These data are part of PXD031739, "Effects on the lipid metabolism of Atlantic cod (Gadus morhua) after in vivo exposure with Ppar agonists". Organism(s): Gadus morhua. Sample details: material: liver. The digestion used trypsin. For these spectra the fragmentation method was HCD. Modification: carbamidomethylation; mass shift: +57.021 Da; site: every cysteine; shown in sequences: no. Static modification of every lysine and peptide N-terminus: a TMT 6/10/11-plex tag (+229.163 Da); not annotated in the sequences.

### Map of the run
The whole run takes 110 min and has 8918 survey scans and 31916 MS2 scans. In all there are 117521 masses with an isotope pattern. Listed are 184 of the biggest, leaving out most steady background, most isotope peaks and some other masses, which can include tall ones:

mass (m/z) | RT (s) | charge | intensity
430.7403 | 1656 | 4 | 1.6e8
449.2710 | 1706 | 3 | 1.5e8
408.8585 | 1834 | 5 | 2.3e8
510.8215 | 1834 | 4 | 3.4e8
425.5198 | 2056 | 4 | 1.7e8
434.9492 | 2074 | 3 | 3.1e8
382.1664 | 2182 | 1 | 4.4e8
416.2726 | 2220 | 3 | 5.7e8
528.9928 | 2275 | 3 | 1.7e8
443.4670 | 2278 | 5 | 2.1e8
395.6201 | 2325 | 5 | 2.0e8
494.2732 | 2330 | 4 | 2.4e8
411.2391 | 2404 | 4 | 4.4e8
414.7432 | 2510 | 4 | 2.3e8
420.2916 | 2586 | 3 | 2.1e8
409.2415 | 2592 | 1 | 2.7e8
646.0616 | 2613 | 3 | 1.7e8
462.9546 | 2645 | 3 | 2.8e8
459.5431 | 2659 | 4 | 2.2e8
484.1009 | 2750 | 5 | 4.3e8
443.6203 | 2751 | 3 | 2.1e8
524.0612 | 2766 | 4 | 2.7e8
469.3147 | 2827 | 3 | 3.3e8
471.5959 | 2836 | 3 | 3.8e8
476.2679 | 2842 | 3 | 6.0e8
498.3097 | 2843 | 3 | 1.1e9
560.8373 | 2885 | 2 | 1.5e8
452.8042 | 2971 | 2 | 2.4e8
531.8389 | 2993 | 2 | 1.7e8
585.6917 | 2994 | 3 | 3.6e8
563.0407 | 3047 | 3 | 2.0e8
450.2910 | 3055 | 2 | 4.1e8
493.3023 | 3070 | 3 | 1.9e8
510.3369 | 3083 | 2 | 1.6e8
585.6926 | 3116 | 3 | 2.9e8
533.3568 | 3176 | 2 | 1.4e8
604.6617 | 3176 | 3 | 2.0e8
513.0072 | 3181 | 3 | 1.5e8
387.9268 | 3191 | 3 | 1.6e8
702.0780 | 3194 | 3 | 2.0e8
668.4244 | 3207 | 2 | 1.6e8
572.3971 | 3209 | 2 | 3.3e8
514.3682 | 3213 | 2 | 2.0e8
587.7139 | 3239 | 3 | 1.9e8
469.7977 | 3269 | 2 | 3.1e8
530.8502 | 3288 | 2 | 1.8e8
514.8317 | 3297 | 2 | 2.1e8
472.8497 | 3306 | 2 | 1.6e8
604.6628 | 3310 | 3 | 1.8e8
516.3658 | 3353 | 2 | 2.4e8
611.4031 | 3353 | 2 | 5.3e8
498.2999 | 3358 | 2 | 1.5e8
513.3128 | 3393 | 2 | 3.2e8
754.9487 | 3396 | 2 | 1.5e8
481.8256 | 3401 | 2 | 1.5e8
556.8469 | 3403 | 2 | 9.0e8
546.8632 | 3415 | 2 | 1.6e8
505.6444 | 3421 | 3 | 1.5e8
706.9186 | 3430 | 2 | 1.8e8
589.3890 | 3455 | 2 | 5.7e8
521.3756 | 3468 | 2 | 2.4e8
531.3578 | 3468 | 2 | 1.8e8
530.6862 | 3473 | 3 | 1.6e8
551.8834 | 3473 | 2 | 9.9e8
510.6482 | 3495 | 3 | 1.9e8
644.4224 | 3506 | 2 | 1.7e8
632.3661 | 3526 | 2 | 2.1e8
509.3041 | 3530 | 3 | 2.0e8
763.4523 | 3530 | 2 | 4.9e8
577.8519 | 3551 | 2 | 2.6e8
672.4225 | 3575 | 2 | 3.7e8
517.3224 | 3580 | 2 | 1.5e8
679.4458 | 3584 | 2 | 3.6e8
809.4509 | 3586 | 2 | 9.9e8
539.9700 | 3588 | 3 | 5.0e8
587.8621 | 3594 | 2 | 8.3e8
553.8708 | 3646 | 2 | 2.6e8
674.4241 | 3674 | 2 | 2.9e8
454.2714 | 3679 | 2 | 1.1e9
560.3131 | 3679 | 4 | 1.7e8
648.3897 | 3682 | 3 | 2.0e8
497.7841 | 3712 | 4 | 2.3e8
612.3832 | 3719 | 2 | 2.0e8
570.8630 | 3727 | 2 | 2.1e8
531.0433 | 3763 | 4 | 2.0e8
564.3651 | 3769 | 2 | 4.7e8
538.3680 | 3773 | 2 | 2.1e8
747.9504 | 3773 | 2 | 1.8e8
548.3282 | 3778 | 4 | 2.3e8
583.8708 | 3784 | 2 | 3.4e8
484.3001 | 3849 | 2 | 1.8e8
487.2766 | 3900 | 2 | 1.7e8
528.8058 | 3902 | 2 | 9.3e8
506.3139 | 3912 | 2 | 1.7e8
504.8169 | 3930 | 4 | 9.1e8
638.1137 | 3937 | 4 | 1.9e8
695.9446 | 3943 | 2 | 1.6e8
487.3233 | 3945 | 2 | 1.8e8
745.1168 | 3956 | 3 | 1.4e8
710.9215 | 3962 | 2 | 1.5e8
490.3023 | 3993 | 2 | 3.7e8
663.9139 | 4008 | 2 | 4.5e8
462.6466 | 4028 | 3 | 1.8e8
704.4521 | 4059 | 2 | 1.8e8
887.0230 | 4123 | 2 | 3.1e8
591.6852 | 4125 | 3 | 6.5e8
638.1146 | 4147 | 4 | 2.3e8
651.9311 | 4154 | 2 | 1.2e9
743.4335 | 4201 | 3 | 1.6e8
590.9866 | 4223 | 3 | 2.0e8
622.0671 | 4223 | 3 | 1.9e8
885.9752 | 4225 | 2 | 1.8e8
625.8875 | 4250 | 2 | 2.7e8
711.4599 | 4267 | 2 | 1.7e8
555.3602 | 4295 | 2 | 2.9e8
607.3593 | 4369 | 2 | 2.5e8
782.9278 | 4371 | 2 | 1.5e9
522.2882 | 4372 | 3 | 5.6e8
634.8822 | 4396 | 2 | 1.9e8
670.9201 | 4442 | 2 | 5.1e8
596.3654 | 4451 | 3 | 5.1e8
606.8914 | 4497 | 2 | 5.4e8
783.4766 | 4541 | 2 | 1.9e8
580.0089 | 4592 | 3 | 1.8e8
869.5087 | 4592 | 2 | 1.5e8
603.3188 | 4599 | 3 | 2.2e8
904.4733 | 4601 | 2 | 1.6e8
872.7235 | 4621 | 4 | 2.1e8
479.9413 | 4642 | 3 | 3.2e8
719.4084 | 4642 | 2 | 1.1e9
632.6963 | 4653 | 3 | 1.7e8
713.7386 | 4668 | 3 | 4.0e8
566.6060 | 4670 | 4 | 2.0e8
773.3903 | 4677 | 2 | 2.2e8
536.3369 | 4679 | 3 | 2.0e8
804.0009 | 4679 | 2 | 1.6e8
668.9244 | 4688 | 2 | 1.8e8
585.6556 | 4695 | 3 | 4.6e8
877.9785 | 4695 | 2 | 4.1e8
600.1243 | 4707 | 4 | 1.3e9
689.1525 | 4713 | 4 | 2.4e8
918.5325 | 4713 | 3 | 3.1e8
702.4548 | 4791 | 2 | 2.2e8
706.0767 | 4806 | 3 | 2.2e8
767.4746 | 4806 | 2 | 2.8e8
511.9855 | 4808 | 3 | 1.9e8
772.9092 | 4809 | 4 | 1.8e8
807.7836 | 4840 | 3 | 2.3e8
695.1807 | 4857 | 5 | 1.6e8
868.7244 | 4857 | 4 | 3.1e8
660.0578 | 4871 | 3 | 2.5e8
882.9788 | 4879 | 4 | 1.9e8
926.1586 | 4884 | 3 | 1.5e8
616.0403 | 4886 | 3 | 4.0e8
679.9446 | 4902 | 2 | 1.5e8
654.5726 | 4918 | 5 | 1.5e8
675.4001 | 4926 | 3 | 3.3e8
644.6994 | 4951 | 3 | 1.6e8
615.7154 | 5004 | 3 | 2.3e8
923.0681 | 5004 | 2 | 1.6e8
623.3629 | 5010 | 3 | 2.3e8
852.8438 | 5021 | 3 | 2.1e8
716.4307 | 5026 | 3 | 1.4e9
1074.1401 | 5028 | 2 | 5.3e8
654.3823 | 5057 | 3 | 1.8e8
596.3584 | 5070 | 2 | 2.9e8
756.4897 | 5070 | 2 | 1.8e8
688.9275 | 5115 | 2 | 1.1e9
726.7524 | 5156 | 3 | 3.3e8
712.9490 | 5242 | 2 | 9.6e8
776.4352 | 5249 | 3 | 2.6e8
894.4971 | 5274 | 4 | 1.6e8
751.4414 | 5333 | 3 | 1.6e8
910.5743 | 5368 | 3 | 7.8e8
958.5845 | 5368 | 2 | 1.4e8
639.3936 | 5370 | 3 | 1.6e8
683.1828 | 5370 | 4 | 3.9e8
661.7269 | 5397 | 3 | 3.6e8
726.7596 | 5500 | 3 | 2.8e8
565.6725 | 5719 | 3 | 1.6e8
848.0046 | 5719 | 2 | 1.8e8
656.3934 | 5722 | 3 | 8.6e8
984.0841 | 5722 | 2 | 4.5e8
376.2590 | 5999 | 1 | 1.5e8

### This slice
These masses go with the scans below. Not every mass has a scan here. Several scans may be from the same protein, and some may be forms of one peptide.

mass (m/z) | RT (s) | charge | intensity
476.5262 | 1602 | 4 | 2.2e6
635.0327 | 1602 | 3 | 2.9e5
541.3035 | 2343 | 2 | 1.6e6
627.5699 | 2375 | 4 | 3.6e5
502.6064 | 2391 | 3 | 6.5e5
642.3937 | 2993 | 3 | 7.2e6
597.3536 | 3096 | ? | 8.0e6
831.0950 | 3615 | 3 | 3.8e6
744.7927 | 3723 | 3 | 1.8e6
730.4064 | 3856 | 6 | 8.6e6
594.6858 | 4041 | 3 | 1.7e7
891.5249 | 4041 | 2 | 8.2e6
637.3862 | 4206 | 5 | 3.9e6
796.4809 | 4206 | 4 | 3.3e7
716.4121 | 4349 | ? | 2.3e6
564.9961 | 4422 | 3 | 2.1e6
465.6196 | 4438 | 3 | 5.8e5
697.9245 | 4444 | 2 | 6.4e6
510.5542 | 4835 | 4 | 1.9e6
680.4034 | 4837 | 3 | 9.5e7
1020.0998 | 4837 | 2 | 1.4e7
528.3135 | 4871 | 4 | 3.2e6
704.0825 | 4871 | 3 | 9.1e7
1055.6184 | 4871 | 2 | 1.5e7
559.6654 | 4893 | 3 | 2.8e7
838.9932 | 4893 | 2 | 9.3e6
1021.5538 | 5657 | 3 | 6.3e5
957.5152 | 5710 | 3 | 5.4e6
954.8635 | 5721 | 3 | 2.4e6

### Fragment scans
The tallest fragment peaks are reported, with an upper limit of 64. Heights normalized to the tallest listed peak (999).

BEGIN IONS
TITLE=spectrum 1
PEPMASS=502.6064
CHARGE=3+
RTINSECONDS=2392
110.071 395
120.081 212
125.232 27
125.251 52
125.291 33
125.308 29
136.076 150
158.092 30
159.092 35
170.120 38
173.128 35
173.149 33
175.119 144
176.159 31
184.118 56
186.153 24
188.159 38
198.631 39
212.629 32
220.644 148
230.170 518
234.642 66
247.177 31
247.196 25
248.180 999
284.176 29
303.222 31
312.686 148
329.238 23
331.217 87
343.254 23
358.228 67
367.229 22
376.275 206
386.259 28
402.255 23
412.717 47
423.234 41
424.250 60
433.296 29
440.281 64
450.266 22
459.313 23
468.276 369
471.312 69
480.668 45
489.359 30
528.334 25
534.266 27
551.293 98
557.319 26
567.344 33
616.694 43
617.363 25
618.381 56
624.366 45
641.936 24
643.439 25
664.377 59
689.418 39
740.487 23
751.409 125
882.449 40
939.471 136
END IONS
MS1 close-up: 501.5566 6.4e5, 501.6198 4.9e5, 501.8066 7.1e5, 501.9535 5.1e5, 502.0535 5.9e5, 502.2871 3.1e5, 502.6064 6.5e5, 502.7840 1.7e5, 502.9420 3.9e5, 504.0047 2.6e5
Peptide candidates:
1. THVGMSIQTFR | 99%
Interpreted peaks: y1 at 175.119, y3 at 423.234, y4 at 551.293, y5 at 664.377, y6 at 751.409, y7 at 882.449, y8 at 939.471, b1 at 331.217, b2 at 468.276, b2^2+ at 234.642, b3 at 567.344, b3^2+ at 284.176, b4 at 624.366, b4^2+ at 312.686, y1-NH3 at 158.092, y4-NH3 at 534.266, b2-H2O at 450.266, b6-H2O^2+ at 412.717, a1 at 303.222, a2 at 440.281, immonium H at 110.071, immonium F at 120.081, whole tag at 230.170

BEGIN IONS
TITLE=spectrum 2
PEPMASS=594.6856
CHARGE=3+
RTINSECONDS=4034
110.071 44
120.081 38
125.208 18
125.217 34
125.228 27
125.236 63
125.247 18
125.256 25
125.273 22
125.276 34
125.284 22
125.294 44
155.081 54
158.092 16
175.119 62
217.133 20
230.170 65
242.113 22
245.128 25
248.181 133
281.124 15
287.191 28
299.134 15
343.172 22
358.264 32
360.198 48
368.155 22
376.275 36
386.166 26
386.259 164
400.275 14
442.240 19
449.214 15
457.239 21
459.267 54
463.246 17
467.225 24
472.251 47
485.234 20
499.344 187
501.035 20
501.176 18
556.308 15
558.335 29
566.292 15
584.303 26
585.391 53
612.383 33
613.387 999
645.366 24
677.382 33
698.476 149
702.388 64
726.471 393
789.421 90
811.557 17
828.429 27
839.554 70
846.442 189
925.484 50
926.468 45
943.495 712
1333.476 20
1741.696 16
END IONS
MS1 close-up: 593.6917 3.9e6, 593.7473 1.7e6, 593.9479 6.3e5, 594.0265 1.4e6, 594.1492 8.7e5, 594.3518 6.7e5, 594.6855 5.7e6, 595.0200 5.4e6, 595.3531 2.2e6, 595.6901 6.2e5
Peptide candidates:
1. GVINILPGSGSVVGQR | 99%
Interpreted peaks: y1 at 175.119, y3 at 360.198, y4 at 459.267, y5 at 558.335, y6 at 645.366, y7 at 702.388, y8 at 789.421, y9 at 846.442, y10 at 943.495, y10^2+ at 472.251, b1 at 287.191, b2 at 386.259, b3 at 499.344, b4 at 613.387, b5 at 726.471, b6 at 839.554, y1-NH3 at 158.092, y3-NH3 at 343.172, y4-NH3 at 442.240, y9-H2O at 828.429, y10-H2O at 925.484, y10-NH3 at 926.468, y10-H2O^2+ at 463.246, a2 at 358.264, a4 at 585.391, a5 at 698.476, a6 at 811.557, internal PG at 155.081, internal PGS at 242.113, internal PGSG at 299.134, internal PGSGS at 386.166, internal PGSGSV at 485.234, whole tag at 230.170

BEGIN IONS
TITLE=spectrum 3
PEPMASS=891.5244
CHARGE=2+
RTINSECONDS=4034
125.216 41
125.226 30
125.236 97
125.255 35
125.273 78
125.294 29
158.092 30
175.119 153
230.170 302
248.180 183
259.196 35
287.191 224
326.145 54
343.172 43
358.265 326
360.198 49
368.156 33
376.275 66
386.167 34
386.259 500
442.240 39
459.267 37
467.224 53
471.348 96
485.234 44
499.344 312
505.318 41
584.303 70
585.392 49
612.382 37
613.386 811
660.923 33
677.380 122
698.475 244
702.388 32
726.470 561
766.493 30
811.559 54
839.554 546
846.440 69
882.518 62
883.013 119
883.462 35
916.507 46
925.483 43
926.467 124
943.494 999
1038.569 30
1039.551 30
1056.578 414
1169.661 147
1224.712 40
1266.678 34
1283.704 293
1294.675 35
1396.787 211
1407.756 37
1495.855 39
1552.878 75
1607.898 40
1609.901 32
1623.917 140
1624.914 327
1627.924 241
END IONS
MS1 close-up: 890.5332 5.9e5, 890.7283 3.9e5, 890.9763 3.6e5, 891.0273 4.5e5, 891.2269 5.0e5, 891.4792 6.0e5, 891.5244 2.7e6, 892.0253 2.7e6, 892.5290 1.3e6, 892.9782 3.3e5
The same neutral mass as scan 2, at another charge and at about the same time. Recurring here: that scan's b5, b6, y1, y3, y4, y7, y9 and y10.
Peptide candidates:
1. GVINILPGSGSVVGQR | 99%
Interpreted peaks: y1 at 175.119, y3 at 360.198, y4 at 459.267, y7 at 702.388, y9 at 846.440, y10 at 943.494, y11 at 1056.578, y12 at 1169.661, y13 at 1283.704, y14 at 1396.787, y15 at 1495.855, b1 at 287.191, b2 at 386.259, b3 at 499.344, b4 at 613.386, b5 at 726.470, b6 at 839.554, b11 at 1224.712, y1-NH3 at 158.092, y3-NH3 at 343.172, y4-NH3 at 442.240, y10-H2O at 925.483, y10-NH3 at 926.467, y11-H2O at 1038.569, y11-NH3 at 1039.551, y13-NH3 at 1266.678, a1 at 259.196, a2 at 358.265, a3 at 471.348, a4 at 585.392, a5 at 698.475, a6 at 811.559, precursor-H2O^2+ at 882.518, precursor-NH3^2+ at 883.013, internal PGSGS at 386.167, internal PGSGSV at 485.234, whole tag at 230.170

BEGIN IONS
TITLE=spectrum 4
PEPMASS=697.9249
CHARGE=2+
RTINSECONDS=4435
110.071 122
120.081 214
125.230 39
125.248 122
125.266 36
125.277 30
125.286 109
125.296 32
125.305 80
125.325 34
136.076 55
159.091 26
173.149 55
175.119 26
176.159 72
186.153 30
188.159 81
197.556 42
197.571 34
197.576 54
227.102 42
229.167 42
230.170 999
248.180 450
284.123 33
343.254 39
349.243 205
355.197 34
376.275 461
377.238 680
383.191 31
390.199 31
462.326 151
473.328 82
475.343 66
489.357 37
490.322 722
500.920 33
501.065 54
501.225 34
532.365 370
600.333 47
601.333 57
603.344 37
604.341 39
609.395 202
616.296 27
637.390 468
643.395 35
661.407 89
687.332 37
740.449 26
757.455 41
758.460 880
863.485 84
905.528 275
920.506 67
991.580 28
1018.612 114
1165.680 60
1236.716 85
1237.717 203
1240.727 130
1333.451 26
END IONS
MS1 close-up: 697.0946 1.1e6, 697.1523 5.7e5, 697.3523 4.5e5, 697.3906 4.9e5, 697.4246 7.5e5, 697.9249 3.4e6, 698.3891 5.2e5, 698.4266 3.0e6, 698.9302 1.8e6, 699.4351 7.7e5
Peptide candidates:
1. FLFPEGVK | 99%
Interpreted peaks: y1 at 376.275, y2 at 475.343, y3 at 532.365, y4 at 661.407, y5 at 758.460, y6 at 905.528, y7 at 1018.612, b1 at 377.238, b2 at 490.322, b3 at 637.390, b5 at 863.485, b6 at 920.506, y4-H2O at 643.395, y5-H2O at 740.449, a1 at 349.243, a2 at 462.326, a3 at 609.395, internal PE at 227.102, internal PEG at 284.123, internal PEGV at 383.191, immonium F at 120.081, whole tag at 230.170

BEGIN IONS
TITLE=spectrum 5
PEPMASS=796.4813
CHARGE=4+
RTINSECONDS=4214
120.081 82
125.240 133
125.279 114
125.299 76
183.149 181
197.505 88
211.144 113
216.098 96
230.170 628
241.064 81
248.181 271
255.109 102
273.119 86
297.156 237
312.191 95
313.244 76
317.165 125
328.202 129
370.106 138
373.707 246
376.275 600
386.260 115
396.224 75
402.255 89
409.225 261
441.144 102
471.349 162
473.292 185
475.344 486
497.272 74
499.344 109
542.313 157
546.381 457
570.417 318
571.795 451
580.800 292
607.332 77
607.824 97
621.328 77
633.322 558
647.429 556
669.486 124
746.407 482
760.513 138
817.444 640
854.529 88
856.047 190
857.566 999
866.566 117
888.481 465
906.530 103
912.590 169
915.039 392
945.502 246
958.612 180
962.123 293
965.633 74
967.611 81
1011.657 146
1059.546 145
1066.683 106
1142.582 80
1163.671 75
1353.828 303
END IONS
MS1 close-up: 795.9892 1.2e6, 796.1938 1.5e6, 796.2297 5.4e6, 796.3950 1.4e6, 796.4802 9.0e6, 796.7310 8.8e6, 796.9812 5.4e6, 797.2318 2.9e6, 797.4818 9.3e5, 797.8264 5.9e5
Peptide candidates:
1. TAACLAAGNTVVLKPAQVTPLTAVK picked at isotope +1 | 99%
Interpreted peaks: y1 at 376.275, y2 at 475.344, y3 at 546.381, y4 at 647.429, y5 at 760.513, y6 at 857.566, y7 at 958.612, y11 at 1353.828, y12^2+ at 856.047, y13^2+ at 912.590, y14^2+ at 962.123, y15^2+ at 1011.657, b2 at 402.255, b3 at 473.292, b4 at 633.322, b5 at 746.407, b6 at 817.444, b7 at 888.481, b8 at 945.502, b9 at 1059.546, b14^2+ at 915.039, b10-H2O at 1142.582, b14-NH3^2+ at 906.530, internal PL-CO at 183.149, internal PL at 211.144, internal NT at 216.098, internal GNT-H2O at 255.109, internal GNT at 273.119, internal PAQ at 297.156, internal TPL at 312.191, internal PAQV at 396.224, internal LK at 471.349, internal PAQVT at 497.272, internal VLK at 570.417, internal VVLK at 669.486, whole tag at 230.170

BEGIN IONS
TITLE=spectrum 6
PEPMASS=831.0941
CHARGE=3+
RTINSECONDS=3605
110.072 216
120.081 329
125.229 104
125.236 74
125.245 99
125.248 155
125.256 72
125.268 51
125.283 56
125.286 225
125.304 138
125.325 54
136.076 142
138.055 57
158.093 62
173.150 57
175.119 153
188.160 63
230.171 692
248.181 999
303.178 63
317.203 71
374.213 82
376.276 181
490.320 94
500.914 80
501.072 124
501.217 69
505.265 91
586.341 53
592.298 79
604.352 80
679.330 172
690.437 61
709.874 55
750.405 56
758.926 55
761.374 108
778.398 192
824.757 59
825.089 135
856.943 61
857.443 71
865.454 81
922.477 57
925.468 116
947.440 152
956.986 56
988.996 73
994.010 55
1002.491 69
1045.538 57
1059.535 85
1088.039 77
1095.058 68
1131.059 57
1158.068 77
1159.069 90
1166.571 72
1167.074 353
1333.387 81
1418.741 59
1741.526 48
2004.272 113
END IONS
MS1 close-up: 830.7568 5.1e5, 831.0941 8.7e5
Peptide candidates:
1. SGMSSVFFNKGENCIAAGR picked at isotope +1 | 99%
Interpreted peaks: y1 at 175.119, y3 at 303.178, y4 at 374.213, y7 at 761.374, y9 at 947.440, y11 at 1418.741, y11^2+ at 709.874, y13^2+ at 856.943, b1 at 317.203, b3 at 505.265, b4 at 592.298, b5 at 679.330, b6 at 778.398, b7 at 925.468, b12^2+ at 865.454, b13^2+ at 922.477, b14^2+ at 1002.491, y1-NH3 at 158.093, a6 at 750.405, precursor-H2O^3+ at 824.757, precursor-NH3^3+ at 825.089, immonium F at 120.081, whole tag at 230.171, y13^2+ isotope at 857.443

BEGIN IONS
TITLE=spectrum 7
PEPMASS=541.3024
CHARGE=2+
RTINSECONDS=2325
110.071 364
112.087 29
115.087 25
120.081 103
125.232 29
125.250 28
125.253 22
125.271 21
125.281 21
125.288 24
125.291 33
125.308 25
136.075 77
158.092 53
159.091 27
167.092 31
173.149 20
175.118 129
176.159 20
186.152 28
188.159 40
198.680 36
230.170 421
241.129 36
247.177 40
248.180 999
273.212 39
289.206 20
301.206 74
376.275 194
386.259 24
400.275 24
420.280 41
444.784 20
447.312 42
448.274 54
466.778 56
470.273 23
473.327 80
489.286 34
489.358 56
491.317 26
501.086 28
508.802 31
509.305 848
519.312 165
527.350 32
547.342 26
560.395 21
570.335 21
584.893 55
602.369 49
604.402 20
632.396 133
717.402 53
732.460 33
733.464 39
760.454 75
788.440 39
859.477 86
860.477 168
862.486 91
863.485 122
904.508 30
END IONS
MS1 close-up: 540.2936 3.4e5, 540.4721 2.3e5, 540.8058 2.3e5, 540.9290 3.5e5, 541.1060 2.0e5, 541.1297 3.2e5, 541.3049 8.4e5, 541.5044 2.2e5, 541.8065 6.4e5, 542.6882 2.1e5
Peptide candidates:
1. AFALQM[Oxidation]R | 80%
Interpreted peaks: y1 at 175.118, b1 at 301.206, b2 at 448.274, b3 at 519.312, b4 at 632.396, b5 at 760.454, y1-NH3 at 158.092, y5-CH4SO at 570.335, y6-CH4SO at 717.402, a1 at 273.212, a2 at 420.280, a3 at 491.317, a4 at 604.402, a5 at 732.460, precursor-CH4SO^2+ at 509.305, immonium R-NH3 at 112.087, immonium F at 120.081, whole tag at 230.170

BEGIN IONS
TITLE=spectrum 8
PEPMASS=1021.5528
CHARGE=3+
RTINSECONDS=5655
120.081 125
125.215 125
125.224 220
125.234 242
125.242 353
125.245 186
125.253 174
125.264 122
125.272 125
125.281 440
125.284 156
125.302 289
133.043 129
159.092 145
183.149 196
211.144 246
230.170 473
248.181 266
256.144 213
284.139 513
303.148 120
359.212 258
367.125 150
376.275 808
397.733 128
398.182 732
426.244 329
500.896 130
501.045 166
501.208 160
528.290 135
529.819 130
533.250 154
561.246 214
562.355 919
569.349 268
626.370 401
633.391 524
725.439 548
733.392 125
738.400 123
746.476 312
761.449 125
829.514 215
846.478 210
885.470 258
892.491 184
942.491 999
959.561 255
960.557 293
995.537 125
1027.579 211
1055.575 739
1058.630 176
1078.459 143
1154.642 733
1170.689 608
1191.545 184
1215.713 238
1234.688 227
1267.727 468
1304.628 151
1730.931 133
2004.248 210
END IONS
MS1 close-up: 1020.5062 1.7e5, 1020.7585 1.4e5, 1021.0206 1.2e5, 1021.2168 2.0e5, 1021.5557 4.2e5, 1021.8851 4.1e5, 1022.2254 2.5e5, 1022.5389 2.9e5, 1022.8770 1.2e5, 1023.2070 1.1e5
Peptide candidates:
1. EPIGVCGIVIPWNYPLM[Oxidation]MLAWK picked at isotope +1 | 50%
2. EPIGVCGIVIPWNYPLMM[Oxidation]LAWK picked at isotope +1 | 45%
3. EPIGVCGIVIPWN[Deamidated]YPLMM[Oxidation]LAWK | 5%
Interpreted peaks for the first candidate: y1 at 376.275, y2 at 562.355, y3 at 633.391, y4 at 746.476, y8 at 1234.688, b1 at 359.212, b3 at 569.349, b4 at 626.370, b5 at 725.439, b6 at 885.470, b7 at 942.491, b8 at 1055.575, b9 at 1154.642, b10 at 1267.727, y6-CH4SO at 960.557, y8-CH4SO at 1170.689, y12-CH4SO at 1730.931, y14-NH3^2+ at 995.537, a8 at 1027.579, internal PI-CO at 183.149, internal PI at 211.144, internal PW-CO at 256.144, internal PW at 284.139, internal PWN at 398.182, internal PWNY at 561.246, immonium C(cam) at 133.043, immonium W at 159.092, whole tag at 230.170

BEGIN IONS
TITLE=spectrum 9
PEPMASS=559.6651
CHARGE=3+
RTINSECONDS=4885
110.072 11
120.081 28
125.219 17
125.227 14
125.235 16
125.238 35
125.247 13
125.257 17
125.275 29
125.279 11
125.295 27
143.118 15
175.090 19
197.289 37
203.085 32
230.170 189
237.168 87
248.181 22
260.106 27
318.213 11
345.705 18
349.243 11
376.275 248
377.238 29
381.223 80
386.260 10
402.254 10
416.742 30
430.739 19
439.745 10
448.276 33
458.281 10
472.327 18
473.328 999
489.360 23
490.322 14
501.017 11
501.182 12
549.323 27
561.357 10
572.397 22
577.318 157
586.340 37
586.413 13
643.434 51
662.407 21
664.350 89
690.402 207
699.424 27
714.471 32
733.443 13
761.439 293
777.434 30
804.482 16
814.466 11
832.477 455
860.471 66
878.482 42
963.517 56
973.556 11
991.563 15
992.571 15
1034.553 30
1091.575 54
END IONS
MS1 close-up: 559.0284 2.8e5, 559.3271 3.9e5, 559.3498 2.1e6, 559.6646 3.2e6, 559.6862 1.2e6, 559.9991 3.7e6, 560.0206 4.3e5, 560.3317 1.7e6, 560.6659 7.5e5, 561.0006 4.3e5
Peptide candidates:
1. FAELAAMAGIPK | 99%
Interpreted peaks: y1 at 376.275, y2 at 473.328, y2^2+ at 237.168, y3 at 586.413, y4 at 643.434, y5 at 714.471, b1 at 377.238, b2 at 448.276, b3 at 577.318, b4 at 690.402, b5 at 761.439, b6 at 832.477, b7 at 963.517, b8 at 1034.553, b9 at 1091.575, b6-H2O at 814.466, a1 at 349.243, a3 at 549.323, a4 at 662.407, a5 at 733.443, a6 at 804.482, internal AM-CO at 175.090, internal AM at 203.085, internal MAG at 260.106, immonium F at 120.081, whole tag at 230.170

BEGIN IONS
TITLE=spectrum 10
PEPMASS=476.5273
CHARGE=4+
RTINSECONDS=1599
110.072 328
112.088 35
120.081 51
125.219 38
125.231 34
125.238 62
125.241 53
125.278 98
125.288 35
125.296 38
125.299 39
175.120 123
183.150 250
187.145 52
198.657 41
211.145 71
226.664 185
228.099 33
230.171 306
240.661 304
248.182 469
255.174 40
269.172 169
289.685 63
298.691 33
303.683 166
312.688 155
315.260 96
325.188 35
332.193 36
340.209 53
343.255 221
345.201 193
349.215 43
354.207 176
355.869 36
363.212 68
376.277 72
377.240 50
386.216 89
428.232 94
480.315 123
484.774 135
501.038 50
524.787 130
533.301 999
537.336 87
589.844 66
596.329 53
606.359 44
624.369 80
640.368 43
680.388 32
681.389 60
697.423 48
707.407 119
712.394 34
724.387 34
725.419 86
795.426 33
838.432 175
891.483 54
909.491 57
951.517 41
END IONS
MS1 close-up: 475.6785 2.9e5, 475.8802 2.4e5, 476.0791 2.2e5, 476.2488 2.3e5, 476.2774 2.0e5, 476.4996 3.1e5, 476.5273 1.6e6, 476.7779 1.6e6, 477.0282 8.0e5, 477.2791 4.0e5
Peptide candidates:
1. IHGSTIPINQARPNR | 99%
Interpreted peaks: y1 at 175.120, y3 at 386.216, y7^2+ at 428.232, y8^2+ at 484.774, y9^2+ at 533.301, y9^3+ at 355.869, y10^2+ at 589.844, y11^2+ at 640.368, y13^2+ at 712.394, b1 at 343.255, b2 at 480.315, b2^2+ at 240.661, b3 at 537.336, b3^2+ at 269.172, b4 at 624.369, b4^2+ at 312.688, b5 at 725.419, b5^2+ at 363.212, b11^2+ at 681.389, y5-NH3 at 596.329, y6-NH3 at 724.387, y7-NH3 at 838.432, y8-NH3 at 951.517, y9-NH3^2+ at 524.787, b4-H2O at 606.359, b4-H2O^2+ at 303.683, b5-H2O at 707.407, b5-H2O^2+ at 354.207, a1 at 315.260, a5 at 697.423, internal IP-CO at 183.150, internal IP at 211.145, internal PIN at 325.188, internal PINQAR at 680.388, immonium H at 110.072, immonium R-NH3 at 112.088, whole tag at 230.171

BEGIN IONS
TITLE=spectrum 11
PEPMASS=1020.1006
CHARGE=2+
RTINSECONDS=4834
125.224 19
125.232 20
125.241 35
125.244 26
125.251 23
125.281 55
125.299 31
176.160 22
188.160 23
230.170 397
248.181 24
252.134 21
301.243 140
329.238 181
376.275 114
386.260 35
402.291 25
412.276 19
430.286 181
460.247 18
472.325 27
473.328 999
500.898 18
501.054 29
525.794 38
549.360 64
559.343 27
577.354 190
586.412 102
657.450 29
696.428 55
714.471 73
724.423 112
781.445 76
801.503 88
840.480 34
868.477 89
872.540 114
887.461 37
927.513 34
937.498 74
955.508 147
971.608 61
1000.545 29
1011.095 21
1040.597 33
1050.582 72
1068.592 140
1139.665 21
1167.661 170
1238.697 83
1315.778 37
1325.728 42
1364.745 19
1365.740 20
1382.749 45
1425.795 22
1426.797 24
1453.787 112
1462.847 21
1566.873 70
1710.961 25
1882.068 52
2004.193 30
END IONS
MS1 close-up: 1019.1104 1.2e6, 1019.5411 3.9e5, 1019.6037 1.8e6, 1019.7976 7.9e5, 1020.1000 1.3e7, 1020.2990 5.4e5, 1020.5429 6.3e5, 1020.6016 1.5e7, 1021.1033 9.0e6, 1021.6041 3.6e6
Peptide candidates:
1. VTFFGSSLVASGALPK | 99%
Interpreted peaks: y1 at 376.275, y2 at 473.328, y3 at 586.412, y4 at 657.450, y5 at 714.471, y6 at 801.503, y7 at 872.540, y8 at 971.608, y12 at 1315.778, y13 at 1462.847, y15 at 1710.961, b1 at 329.238, b2 at 430.286, b3 at 577.354, b4 at 724.423, b5 at 781.445, b6 at 868.477, b7 at 955.508, b8 at 1068.592, b9 at 1167.661, b10 at 1238.697, b11 at 1325.728, b12 at 1382.749, b13 at 1453.787, b14 at 1566.873, b2-H2O at 412.276, b3-H2O at 559.343, b7-H2O at 937.498, b8-H2O at 1050.582, b12-H2O at 1364.745, a1 at 301.243, a2 at 402.291, a3 at 549.360, a4 at 696.428, a6 at 840.480, a7 at 927.513, a8 at 1040.597, a9 at 1139.665, a13 at 1425.795, precursor-H2O^2+ at 1011.095, whole tag at 230.170, b12-H2O isotope at 1365.740, a13 isotope at 1426.797

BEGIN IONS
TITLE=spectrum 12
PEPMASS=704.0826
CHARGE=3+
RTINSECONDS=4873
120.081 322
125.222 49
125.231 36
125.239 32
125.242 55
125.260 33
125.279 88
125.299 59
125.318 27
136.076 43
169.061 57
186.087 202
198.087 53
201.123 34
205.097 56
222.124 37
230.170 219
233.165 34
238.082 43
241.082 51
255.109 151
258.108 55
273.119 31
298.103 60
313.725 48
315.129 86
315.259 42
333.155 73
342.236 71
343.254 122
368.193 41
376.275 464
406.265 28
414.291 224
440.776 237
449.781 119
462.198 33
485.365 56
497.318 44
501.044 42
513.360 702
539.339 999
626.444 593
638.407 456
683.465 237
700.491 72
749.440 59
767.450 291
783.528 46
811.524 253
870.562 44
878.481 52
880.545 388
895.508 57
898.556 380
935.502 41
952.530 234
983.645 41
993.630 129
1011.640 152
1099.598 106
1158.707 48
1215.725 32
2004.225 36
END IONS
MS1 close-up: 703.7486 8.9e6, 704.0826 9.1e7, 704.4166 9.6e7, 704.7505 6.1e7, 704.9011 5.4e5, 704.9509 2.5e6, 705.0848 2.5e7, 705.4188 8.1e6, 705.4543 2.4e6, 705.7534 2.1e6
Peptide candidates:
1. IAVIGQSLFGQEVYK | 99%
Interpreted peaks: y1 at 376.275, y2 at 539.339, y3 at 638.407, y4 at 767.450, y5 at 895.508, y6 at 952.530, y7 at 1099.598, b1 at 343.254, b2 at 414.291, b3 at 513.360, b4 at 626.444, b5 at 683.465, b6 at 811.524, b7 at 898.556, b8 at 1011.640, b9 at 1158.707, b10 at 1215.725, y4-H2O at 749.440, y5-NH3 at 878.481, y6-NH3 at 935.502, b7-H2O at 880.545, b8-H2O at 993.630, a1 at 315.259, a3 at 485.365, a6 at 783.528, a7 at 870.562, a8 at 983.645, internal GQ at 186.087, internal SL at 201.123, internal FG at 205.097, internal GQS-H2O at 255.109, internal QE at 258.108, internal GQS at 273.119, internal GQE at 315.129, internal FGQ at 333.155, internal FGQE at 462.198, immonium F at 120.081, immonium Y at 136.076, whole tag at 230.170

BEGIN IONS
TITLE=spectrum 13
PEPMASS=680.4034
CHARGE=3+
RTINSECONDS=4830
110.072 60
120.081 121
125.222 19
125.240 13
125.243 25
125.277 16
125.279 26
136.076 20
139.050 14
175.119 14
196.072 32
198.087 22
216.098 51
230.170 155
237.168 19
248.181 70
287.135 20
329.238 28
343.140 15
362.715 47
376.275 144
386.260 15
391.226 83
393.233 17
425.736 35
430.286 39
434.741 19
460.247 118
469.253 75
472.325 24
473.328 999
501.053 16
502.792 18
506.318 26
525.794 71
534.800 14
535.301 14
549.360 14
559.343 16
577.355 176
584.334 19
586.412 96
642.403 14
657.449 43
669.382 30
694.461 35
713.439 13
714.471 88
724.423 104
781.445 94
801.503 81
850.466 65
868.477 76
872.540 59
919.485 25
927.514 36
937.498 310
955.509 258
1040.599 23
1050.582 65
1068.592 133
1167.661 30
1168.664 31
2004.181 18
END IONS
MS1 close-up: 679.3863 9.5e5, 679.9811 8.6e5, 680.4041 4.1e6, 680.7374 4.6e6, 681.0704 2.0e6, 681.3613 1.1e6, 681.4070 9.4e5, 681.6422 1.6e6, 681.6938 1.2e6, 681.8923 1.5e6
Same neutral mass as scan 11, at another charge and at about the same time. Recurring here: scan 11's b9, y1, y2, y3, y4, y5, y6 and y7.
Peptide candidates:
1. VTFFGSSLVASGALPK | 99%
Interpreted peaks: y1 at 376.275, y2 at 473.328, y2^2+ at 237.168, y3 at 586.412, y4 at 657.449, y5 at 714.471, y6 at 801.503, y7 at 872.540, b1 at 329.238, b2 at 430.286, b3 at 577.355, b4 at 724.423, b5 at 781.445, b6 at 868.477, b7 at 955.509, b8 at 1068.592, b9 at 1167.661, b3-H2O at 559.343, b6-H2O at 850.466, b7-H2O at 937.498, b8-H2O at 1050.582, a3 at 549.360, a7 at 927.514, a8 at 1040.599, internal ASG-H2O at 198.087, internal ASG at 216.098, internal ASGA at 287.135, immonium F at 120.081, whole tag at 230.170, b9 isotope at 1168.664

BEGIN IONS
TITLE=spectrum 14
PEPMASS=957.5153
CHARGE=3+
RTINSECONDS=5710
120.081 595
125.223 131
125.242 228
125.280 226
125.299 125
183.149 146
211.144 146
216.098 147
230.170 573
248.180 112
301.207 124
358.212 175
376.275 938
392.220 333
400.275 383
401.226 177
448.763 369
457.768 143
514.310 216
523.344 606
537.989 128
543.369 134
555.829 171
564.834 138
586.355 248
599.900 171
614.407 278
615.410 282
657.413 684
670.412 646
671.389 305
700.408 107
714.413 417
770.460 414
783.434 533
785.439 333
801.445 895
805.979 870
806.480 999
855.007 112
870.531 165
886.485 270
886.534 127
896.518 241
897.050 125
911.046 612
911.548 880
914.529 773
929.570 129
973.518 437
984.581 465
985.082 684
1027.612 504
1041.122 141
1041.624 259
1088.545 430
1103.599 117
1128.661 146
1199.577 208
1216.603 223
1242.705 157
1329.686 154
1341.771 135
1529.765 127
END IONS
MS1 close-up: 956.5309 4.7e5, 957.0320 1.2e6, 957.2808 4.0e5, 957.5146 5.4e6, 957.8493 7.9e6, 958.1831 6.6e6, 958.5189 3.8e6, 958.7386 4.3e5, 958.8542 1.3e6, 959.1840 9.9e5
Peptide candidates:
1. AVWQSILTNVAEIQDSTDFFK | 99%
Interpreted peaks: y1 at 376.275, y2 at 523.344, y3 at 670.412, y4 at 785.439, y5 at 886.485, y6 at 973.518, y7 at 1088.545, y8 at 1216.603, y9 at 1329.686, y11 at 1529.765, b1 at 301.207, b2 at 400.275, b3 at 586.355, b4 at 714.413, b5 at 801.445, b6 at 914.529, b7 at 1027.612, b8 at 1128.661, b9 at 1242.705, b10 at 1341.771, y8-NH3 at 1199.577, b5-H2O at 783.434, b6-H2O at 896.518, a6 at 886.534, internal QS at 216.098, immonium F at 120.081, whole tag at 230.170

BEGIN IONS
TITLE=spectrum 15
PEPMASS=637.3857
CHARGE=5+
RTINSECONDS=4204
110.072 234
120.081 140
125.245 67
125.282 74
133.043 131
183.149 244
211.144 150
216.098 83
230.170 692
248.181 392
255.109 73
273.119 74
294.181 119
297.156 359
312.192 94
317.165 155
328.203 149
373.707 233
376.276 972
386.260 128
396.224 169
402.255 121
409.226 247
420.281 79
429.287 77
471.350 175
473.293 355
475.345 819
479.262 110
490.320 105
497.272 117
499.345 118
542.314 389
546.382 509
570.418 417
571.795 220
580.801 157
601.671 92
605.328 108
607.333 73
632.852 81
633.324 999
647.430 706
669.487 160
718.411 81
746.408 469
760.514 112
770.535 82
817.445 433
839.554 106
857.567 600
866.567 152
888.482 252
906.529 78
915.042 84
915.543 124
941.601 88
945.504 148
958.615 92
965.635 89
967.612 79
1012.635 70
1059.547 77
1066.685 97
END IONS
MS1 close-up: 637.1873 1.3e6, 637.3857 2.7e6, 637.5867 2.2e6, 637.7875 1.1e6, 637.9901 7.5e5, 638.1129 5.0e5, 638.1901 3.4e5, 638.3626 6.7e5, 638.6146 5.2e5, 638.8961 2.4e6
Peptide candidates:
1. TAACLAAGNTVVLKPAQVTPLTAVK picked at isotope +1 | 98%
Interpreted peaks: y1 at 376.276, y2 at 475.345, y3 at 546.382, y4 at 647.430, y5 at 760.514, y6 at 857.567, y6^2+ at 429.287, y7 at 958.615, b2 at 402.255, b3 at 473.293, b4 at 633.324, b5 at 746.408, b6 at 817.445, b7 at 888.482, b8 at 945.504, b9 at 1059.547, b14^2+ at 915.042, y6-H2O at 839.554, y6-H2O^2+ at 420.281, b14-NH3^2+ at 906.529, a4 at 605.328, a5 at 718.411, internal PL-CO at 183.149, internal PL at 211.144, internal NT at 216.098, internal GNT-H2O at 255.109, internal GNT at 273.119, internal TPL-H2O at 294.181, internal PAQ at 297.156, internal TPL at 312.192, internal PAQV at 396.224, internal LK at 471.350, internal PAQVT at 497.272, internal VLK at 570.418, internal VVLK at 669.487, immonium C(cam) at 133.043, whole tag at 230.170, b14^2+ isotope at 915.543

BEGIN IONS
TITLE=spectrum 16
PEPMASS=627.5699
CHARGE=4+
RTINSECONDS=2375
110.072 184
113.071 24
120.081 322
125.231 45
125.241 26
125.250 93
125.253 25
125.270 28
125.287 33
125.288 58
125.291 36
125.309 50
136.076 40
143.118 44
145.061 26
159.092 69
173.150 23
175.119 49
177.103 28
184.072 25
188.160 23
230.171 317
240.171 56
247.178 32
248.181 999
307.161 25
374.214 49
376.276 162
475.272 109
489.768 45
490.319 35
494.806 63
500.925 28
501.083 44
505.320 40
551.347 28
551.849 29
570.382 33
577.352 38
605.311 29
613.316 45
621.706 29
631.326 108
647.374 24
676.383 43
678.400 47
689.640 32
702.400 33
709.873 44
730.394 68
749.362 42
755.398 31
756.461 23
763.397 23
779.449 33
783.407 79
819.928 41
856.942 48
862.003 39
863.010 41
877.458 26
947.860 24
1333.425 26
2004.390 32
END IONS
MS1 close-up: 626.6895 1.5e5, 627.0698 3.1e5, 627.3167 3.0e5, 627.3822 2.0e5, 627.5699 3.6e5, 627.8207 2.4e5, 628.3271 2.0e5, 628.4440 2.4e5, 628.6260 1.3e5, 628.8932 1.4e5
Peptide candidates:
1. SGM[Oxidation]SSVFFNKGENCIAAGR picked at isotope +1 | 75%
Interpreted peaks: y1 at 175.119, y4 at 374.214, y11^2+ at 709.873, y12^2+ at 783.407, y13^2+ at 856.942, b5-CH4SO at 631.326, b6-CH4SO at 730.394, b7-CH4SO at 877.458, immonium F at 120.081, whole tag at 230.171

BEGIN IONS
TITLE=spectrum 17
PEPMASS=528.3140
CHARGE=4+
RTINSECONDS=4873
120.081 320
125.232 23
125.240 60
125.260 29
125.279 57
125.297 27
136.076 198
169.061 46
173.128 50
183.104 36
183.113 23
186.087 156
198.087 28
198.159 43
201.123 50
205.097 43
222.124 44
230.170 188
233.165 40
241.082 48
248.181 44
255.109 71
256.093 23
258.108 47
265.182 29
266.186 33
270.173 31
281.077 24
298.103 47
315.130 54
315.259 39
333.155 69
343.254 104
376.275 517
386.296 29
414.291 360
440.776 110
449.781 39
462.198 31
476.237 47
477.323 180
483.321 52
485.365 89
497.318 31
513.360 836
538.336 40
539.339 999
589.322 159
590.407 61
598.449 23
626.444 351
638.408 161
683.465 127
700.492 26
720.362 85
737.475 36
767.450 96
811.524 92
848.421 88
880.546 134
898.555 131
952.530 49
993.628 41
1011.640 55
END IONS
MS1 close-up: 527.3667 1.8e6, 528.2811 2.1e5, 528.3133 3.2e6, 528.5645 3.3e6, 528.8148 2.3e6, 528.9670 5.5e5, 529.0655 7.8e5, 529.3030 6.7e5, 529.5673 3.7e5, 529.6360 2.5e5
Same neutral mass as scan 12, at another charge and at about the same time. The peaks in common include scan 12's b6, b7, b8, y1, y2, y3, y4 and y6.
Peptide candidates:
1. IAVIGQSLFGQEVYK | 99%
Interpreted peaks: y1 at 376.275, y2 at 539.339, y2^2+ at 270.173, y3 at 638.408, y4 at 767.450, y6 at 952.530, b1 at 343.254, b2 at 414.291, b3 at 513.360, b4 at 626.444, b5 at 683.465, b6 at 811.524, b7 at 898.555, b8 at 1011.640, b7-H2O at 880.546, b8-H2O at 993.628, a1 at 315.259, a2 at 386.296, a3 at 485.365, a4 at 598.449, internal SL-CO at 173.128, internal SL-H2O at 183.113, internal GQ at 186.087, internal SL at 201.123, internal FG at 205.097, internal QE at 258.108, internal GQE at 315.130, internal FGQ at 333.155, internal FGQE at 462.198, immonium F at 120.081, immonium Y at 136.076, whole tag at 230.170

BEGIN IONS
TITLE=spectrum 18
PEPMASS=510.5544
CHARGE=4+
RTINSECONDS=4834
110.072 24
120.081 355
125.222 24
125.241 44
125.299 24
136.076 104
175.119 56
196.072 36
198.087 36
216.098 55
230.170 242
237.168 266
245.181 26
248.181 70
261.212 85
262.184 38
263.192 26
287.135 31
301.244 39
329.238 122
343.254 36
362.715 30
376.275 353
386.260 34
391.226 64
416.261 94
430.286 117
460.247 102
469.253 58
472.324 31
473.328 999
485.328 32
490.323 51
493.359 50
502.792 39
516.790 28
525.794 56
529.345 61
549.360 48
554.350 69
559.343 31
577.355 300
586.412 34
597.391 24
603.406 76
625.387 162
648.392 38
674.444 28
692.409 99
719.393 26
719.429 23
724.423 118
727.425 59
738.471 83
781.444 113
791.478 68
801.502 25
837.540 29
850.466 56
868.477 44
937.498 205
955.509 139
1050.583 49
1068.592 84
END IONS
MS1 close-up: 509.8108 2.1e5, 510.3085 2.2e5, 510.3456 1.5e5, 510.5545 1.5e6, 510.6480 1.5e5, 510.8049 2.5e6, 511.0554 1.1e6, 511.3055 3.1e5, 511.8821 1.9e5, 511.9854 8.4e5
The same neutral mass as scan 13, in a different charge state and at about the same time. Recurring here: scan 13's b6, b7, b8, y1, y2, y2^2+, y3 and y6.
Peptide candidates:
1. VTFFGSSLVASGALPK | 99%
Interpreted peaks: y1 at 376.275, y2 at 473.328, y2^2+ at 237.168, y3 at 586.412, y6 at 801.502, b1 at 329.238, b2 at 430.286, b3 at 577.355, b4 at 724.423, b5 at 781.444, b6 at 868.477, b7 at 955.509, b8 at 1068.592, b3-H2O at 559.343, b6-H2O at 850.466, b7-H2O at 937.498, b8-H2O at 1050.583, a1 at 301.244, a3 at 549.360, internal ASG-H2O at 198.087, internal ASG at 216.098, internal ASGA at 287.135, immonium F at 120.081, whole tag at 230.170

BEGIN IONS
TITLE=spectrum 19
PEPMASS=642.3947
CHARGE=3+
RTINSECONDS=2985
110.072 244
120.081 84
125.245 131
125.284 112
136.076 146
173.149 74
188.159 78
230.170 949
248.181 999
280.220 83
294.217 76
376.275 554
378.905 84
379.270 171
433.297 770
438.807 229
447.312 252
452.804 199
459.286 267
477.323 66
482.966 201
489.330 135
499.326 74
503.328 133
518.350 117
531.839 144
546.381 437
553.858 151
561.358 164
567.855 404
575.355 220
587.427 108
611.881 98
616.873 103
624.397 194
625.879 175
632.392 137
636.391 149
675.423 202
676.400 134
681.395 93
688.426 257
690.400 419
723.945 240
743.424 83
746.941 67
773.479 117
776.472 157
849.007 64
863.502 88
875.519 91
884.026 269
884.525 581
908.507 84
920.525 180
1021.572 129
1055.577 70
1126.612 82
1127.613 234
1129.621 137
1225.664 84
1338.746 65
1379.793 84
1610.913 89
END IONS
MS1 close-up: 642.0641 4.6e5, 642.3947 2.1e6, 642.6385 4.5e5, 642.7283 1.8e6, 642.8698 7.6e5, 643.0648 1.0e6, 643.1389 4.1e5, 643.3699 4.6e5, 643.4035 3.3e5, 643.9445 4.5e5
Peptide candidates:
1. KLGFTGSTEIGK | 99%
Interpreted peaks: y1 at 376.275, y2 at 433.297, y3 at 546.381, y4 at 675.423, y5 at 776.472, y6 at 863.502, y7 at 920.525, y8 at 1021.572, y10 at 1225.664, y11 at 1338.746, b1 at 587.427, b1^2+ at 294.217, b3^2+ at 379.270, b4^2+ at 452.804, b5^2+ at 503.328, b6^2+ at 531.839, b7^2+ at 575.355, b8^2+ at 625.879, b9 at 1379.793, b9^2+ at 690.400, b10^2+ at 746.941, b8-H2O^2+ at 616.873, b9-H2O^2+ at 681.395, precursor-H2O^3+ at 636.391, immonium F at 120.081, whole tag at 230.170

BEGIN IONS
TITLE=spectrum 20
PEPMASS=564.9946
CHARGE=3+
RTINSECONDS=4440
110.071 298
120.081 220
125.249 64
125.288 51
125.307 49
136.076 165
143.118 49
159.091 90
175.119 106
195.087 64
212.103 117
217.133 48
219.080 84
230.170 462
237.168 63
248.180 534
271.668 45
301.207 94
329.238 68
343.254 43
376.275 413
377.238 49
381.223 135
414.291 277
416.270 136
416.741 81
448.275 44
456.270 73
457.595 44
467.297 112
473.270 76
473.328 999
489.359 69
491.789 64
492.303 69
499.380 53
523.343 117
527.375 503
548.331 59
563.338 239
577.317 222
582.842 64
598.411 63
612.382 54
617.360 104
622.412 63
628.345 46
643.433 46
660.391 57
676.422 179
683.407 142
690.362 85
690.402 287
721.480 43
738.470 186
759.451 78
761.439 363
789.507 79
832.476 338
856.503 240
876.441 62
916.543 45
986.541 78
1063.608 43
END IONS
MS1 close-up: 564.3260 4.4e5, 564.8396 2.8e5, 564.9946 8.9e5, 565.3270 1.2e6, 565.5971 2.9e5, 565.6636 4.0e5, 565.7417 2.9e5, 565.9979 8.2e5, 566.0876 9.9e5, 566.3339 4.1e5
Compared with scan 9, the neutral mass is about 15.99 Da heavier. The peaks in common include that scan's b3, b4, b5, b6, y1, y2, y2^2+ and y4.
Peptide candidates:
1. FAELAAM[Oxidation]AGIPK | 99%
Interpreted peaks: y1 at 376.275, y2 at 473.328, y2^2+ at 237.168, y4 at 643.433, b1 at 377.238, b2 at 448.275, b3 at 577.317, b4 at 690.402, b5 at 761.439, b6 at 832.476, immonium F at 120.081, whole tag at 230.170

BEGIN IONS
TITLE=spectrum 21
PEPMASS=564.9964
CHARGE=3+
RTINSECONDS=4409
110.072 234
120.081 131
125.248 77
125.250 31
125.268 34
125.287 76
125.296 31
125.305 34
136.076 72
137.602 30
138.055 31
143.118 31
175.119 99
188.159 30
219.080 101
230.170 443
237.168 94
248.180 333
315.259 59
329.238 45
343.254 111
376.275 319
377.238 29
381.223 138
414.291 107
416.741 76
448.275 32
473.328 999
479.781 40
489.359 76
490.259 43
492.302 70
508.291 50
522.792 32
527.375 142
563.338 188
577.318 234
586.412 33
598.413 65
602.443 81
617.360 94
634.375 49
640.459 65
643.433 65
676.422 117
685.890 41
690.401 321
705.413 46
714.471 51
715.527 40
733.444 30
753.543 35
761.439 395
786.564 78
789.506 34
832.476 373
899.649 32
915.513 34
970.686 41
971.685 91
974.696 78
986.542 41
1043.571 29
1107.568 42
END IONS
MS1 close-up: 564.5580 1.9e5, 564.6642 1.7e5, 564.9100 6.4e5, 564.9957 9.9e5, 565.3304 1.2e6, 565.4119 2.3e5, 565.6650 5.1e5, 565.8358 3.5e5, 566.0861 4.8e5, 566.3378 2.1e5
The same precursor as scan 20. Recurring here: that scan's b3, b4, b5, b6, y1, y2, y2^2+ and y4.
Peptide candidates:
1. FAELAAM[Oxidation]AGIPK | 99%
Interpreted peaks: y1 at 376.275, y2 at 473.328, y2^2+ at 237.168, y3 at 586.412, y4 at 643.433, y5 at 714.471, b1 at 377.238, b2 at 448.275, b3 at 577.318, b4 at 690.401, b5 at 761.439, b6 at 832.476, b9 at 1107.568, y7-NH3 at 915.513, b9-CH4SO at 1043.571, a5 at 733.444, internal AM[Oxidation] at 219.080, immonium F at 120.081, whole tag at 230.170

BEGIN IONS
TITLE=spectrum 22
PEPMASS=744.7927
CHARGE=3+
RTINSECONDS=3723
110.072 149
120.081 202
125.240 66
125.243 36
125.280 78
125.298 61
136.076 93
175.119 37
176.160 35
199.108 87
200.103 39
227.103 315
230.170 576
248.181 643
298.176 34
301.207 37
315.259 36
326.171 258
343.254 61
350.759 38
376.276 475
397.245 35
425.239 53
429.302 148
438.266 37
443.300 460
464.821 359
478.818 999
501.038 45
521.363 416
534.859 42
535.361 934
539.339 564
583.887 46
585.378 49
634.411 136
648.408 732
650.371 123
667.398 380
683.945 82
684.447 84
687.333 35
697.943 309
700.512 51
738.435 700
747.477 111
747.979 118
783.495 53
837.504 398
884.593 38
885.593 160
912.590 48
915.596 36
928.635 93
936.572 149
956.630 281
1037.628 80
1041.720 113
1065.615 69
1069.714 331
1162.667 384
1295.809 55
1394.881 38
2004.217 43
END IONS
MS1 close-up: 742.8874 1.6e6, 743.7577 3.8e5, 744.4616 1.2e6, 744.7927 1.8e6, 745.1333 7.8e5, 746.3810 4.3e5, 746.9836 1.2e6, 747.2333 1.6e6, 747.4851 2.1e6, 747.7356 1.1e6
Peptide candidates:
1. LKGQALPEVVAQYK picked at isotope +1 | 99%
Interpreted peaks: y1 at 376.276, y2 at 539.339, y3 at 667.398, y4 at 738.435, y5 at 837.504, y6 at 936.572, y7 at 1065.615, y8 at 1162.667, b1 at 343.254, b2 at 700.512, b2^2+ at 350.759, b4 at 885.593, b4^2+ at 443.300, b5 at 956.630, b5^2+ at 478.818, b6 at 1069.714, b6^2+ at 535.361, b7^2+ at 583.887, b8 at 1295.809, b8^2+ at 648.408, b9 at 1394.881, b9^2+ at 697.943, b10^2+ at 747.477, y3-NH3 at 650.371, a1 at 315.259, a5 at 928.635, a6 at 1041.720, internal PE-CO at 199.108, internal QA at 200.103, internal PE at 227.103, internal PEV at 326.171, internal PEVV at 425.239, immonium Y at 136.076, whole tag at 230.170, b10^2+ isotope at 747.979

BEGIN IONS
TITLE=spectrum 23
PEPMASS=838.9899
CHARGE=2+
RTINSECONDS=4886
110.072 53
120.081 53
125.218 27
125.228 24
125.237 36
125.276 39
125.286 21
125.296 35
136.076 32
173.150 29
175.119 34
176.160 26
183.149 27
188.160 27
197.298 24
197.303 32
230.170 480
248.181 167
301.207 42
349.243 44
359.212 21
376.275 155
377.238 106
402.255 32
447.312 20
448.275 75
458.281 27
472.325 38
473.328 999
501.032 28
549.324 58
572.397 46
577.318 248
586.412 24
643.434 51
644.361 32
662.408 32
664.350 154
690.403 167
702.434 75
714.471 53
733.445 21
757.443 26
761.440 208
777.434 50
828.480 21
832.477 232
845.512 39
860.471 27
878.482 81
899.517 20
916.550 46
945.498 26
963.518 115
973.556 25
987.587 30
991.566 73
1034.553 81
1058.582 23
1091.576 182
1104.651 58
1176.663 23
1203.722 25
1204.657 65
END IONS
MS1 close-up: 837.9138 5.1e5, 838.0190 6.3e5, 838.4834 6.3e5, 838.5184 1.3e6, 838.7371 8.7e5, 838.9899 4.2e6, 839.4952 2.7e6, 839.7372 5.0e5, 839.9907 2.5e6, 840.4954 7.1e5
The same neutral mass as scan 9, in a different charge state and at about the same time. The peaks in common include that scan's b7, b8, b9, y1, y2, y3, y4 and y5.
Peptide candidates:
1. FAELAAMAGIPK | 90%
Interpreted peaks: y1 at 376.275, y2 at 473.328, y3 at 586.412, y4 at 643.434, y5 at 714.471, y6 at 845.512, y7 at 916.550, y8 at 987.587, b1 at 377.238, b2 at 448.275, b3 at 577.318, b4 at 690.403, b5 at 761.440, b6 at 832.477, b7 at 963.518, b8 at 1034.553, b9 at 1091.576, b10 at 1204.657, y6-NH3 at 828.480, y7-NH3 at 899.517, b7-H2O at 945.498, a1 at 349.243, a3 at 549.324, a4 at 662.408, a5 at 733.445, a10 at 1176.663, immonium F at 120.081, whole tag at 230.170

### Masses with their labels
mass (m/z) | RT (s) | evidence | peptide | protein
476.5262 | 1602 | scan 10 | IHGSTIPINQARPNR | aldh1l1
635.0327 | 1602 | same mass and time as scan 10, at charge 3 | IHGSTIPINQARPNR | aldh1l1
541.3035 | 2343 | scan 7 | AFALQM[Oxidation]R (uncertain) | aldh1l1, if the peptide is right
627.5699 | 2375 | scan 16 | SGM[Oxidation]SSVFFNKGENCIAAGR picked at isotope +1 (uncertain) | aldh1l1, if the peptide is right
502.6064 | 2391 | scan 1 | THVGMSIQTFR | aldh1l1
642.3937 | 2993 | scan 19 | KLGFTGSTEIGK | aldh1l1
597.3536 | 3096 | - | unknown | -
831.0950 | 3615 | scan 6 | SGMSSVFFNKGENCIAAGR picked at isotope +1 | aldh1l1
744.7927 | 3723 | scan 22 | LKGQALPEVVAQYK picked at isotope +1 | aldh1l1
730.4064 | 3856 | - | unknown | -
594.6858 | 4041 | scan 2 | GVINILPGSGSVVGQR | aldh1l1
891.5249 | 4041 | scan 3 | GVINILPGSGSVVGQR | aldh1l1
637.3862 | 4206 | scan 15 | TAACLAAGNTVVLKPAQVTPLTAVK picked at isotope +1 | aldh1l1
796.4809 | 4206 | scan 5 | TAACLAAGNTVVLKPAQVTPLTAVK picked at isotope +1 | aldh1l1
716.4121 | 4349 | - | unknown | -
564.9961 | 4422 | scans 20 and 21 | FAELAAM[Oxidation]AGIPK | aldh1l1
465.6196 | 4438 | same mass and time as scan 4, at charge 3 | FLFPEGVK | aldh1l1
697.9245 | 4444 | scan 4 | FLFPEGVK | aldh1l1
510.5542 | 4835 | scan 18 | VTFFGSSLVASGALPK | aldh1l1
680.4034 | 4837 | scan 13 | VTFFGSSLVASGALPK | aldh1l1
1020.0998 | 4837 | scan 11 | VTFFGSSLVASGALPK | aldh1l1
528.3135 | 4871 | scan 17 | IAVIGQSLFGQEVYK | aldh1l1
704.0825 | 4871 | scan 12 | IAVIGQSLFGQEVYK | aldh1l1
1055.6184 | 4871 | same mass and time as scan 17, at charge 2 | IAVIGQSLFGQEVYK | aldh1l1
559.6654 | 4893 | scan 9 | FAELAAMAGIPK | aldh1l1
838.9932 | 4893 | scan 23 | FAELAAMAGIPK | aldh1l1
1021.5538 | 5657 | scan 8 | EPIGVCGIVIPWNYPLM[Oxidation]MLAWK picked at isotope +1 (modification uncertain) | aldh1l1
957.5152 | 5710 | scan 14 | AVWQSILTNVAEIQDSTDFFK | aldh1l1
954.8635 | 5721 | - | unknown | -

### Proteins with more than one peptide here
- Scans 1, 2, 3, 4, 5, 6, 8, 9, 10, 11, 12, 13, 14, 15, 17, 18, 19, 20, 21, 22 and 23: 13 peptides of 10-formyltetrahydrofolate dehydrogenase (aldh1l1, A0A8C5CM18). These scans cover residues 32-46, 90-103, 196-203, 266-281, 353-373, 545-555, 564-578, 586-660, 669-680 and 718-736 of its 926 residues. Scans 7 and 16 may belong here too.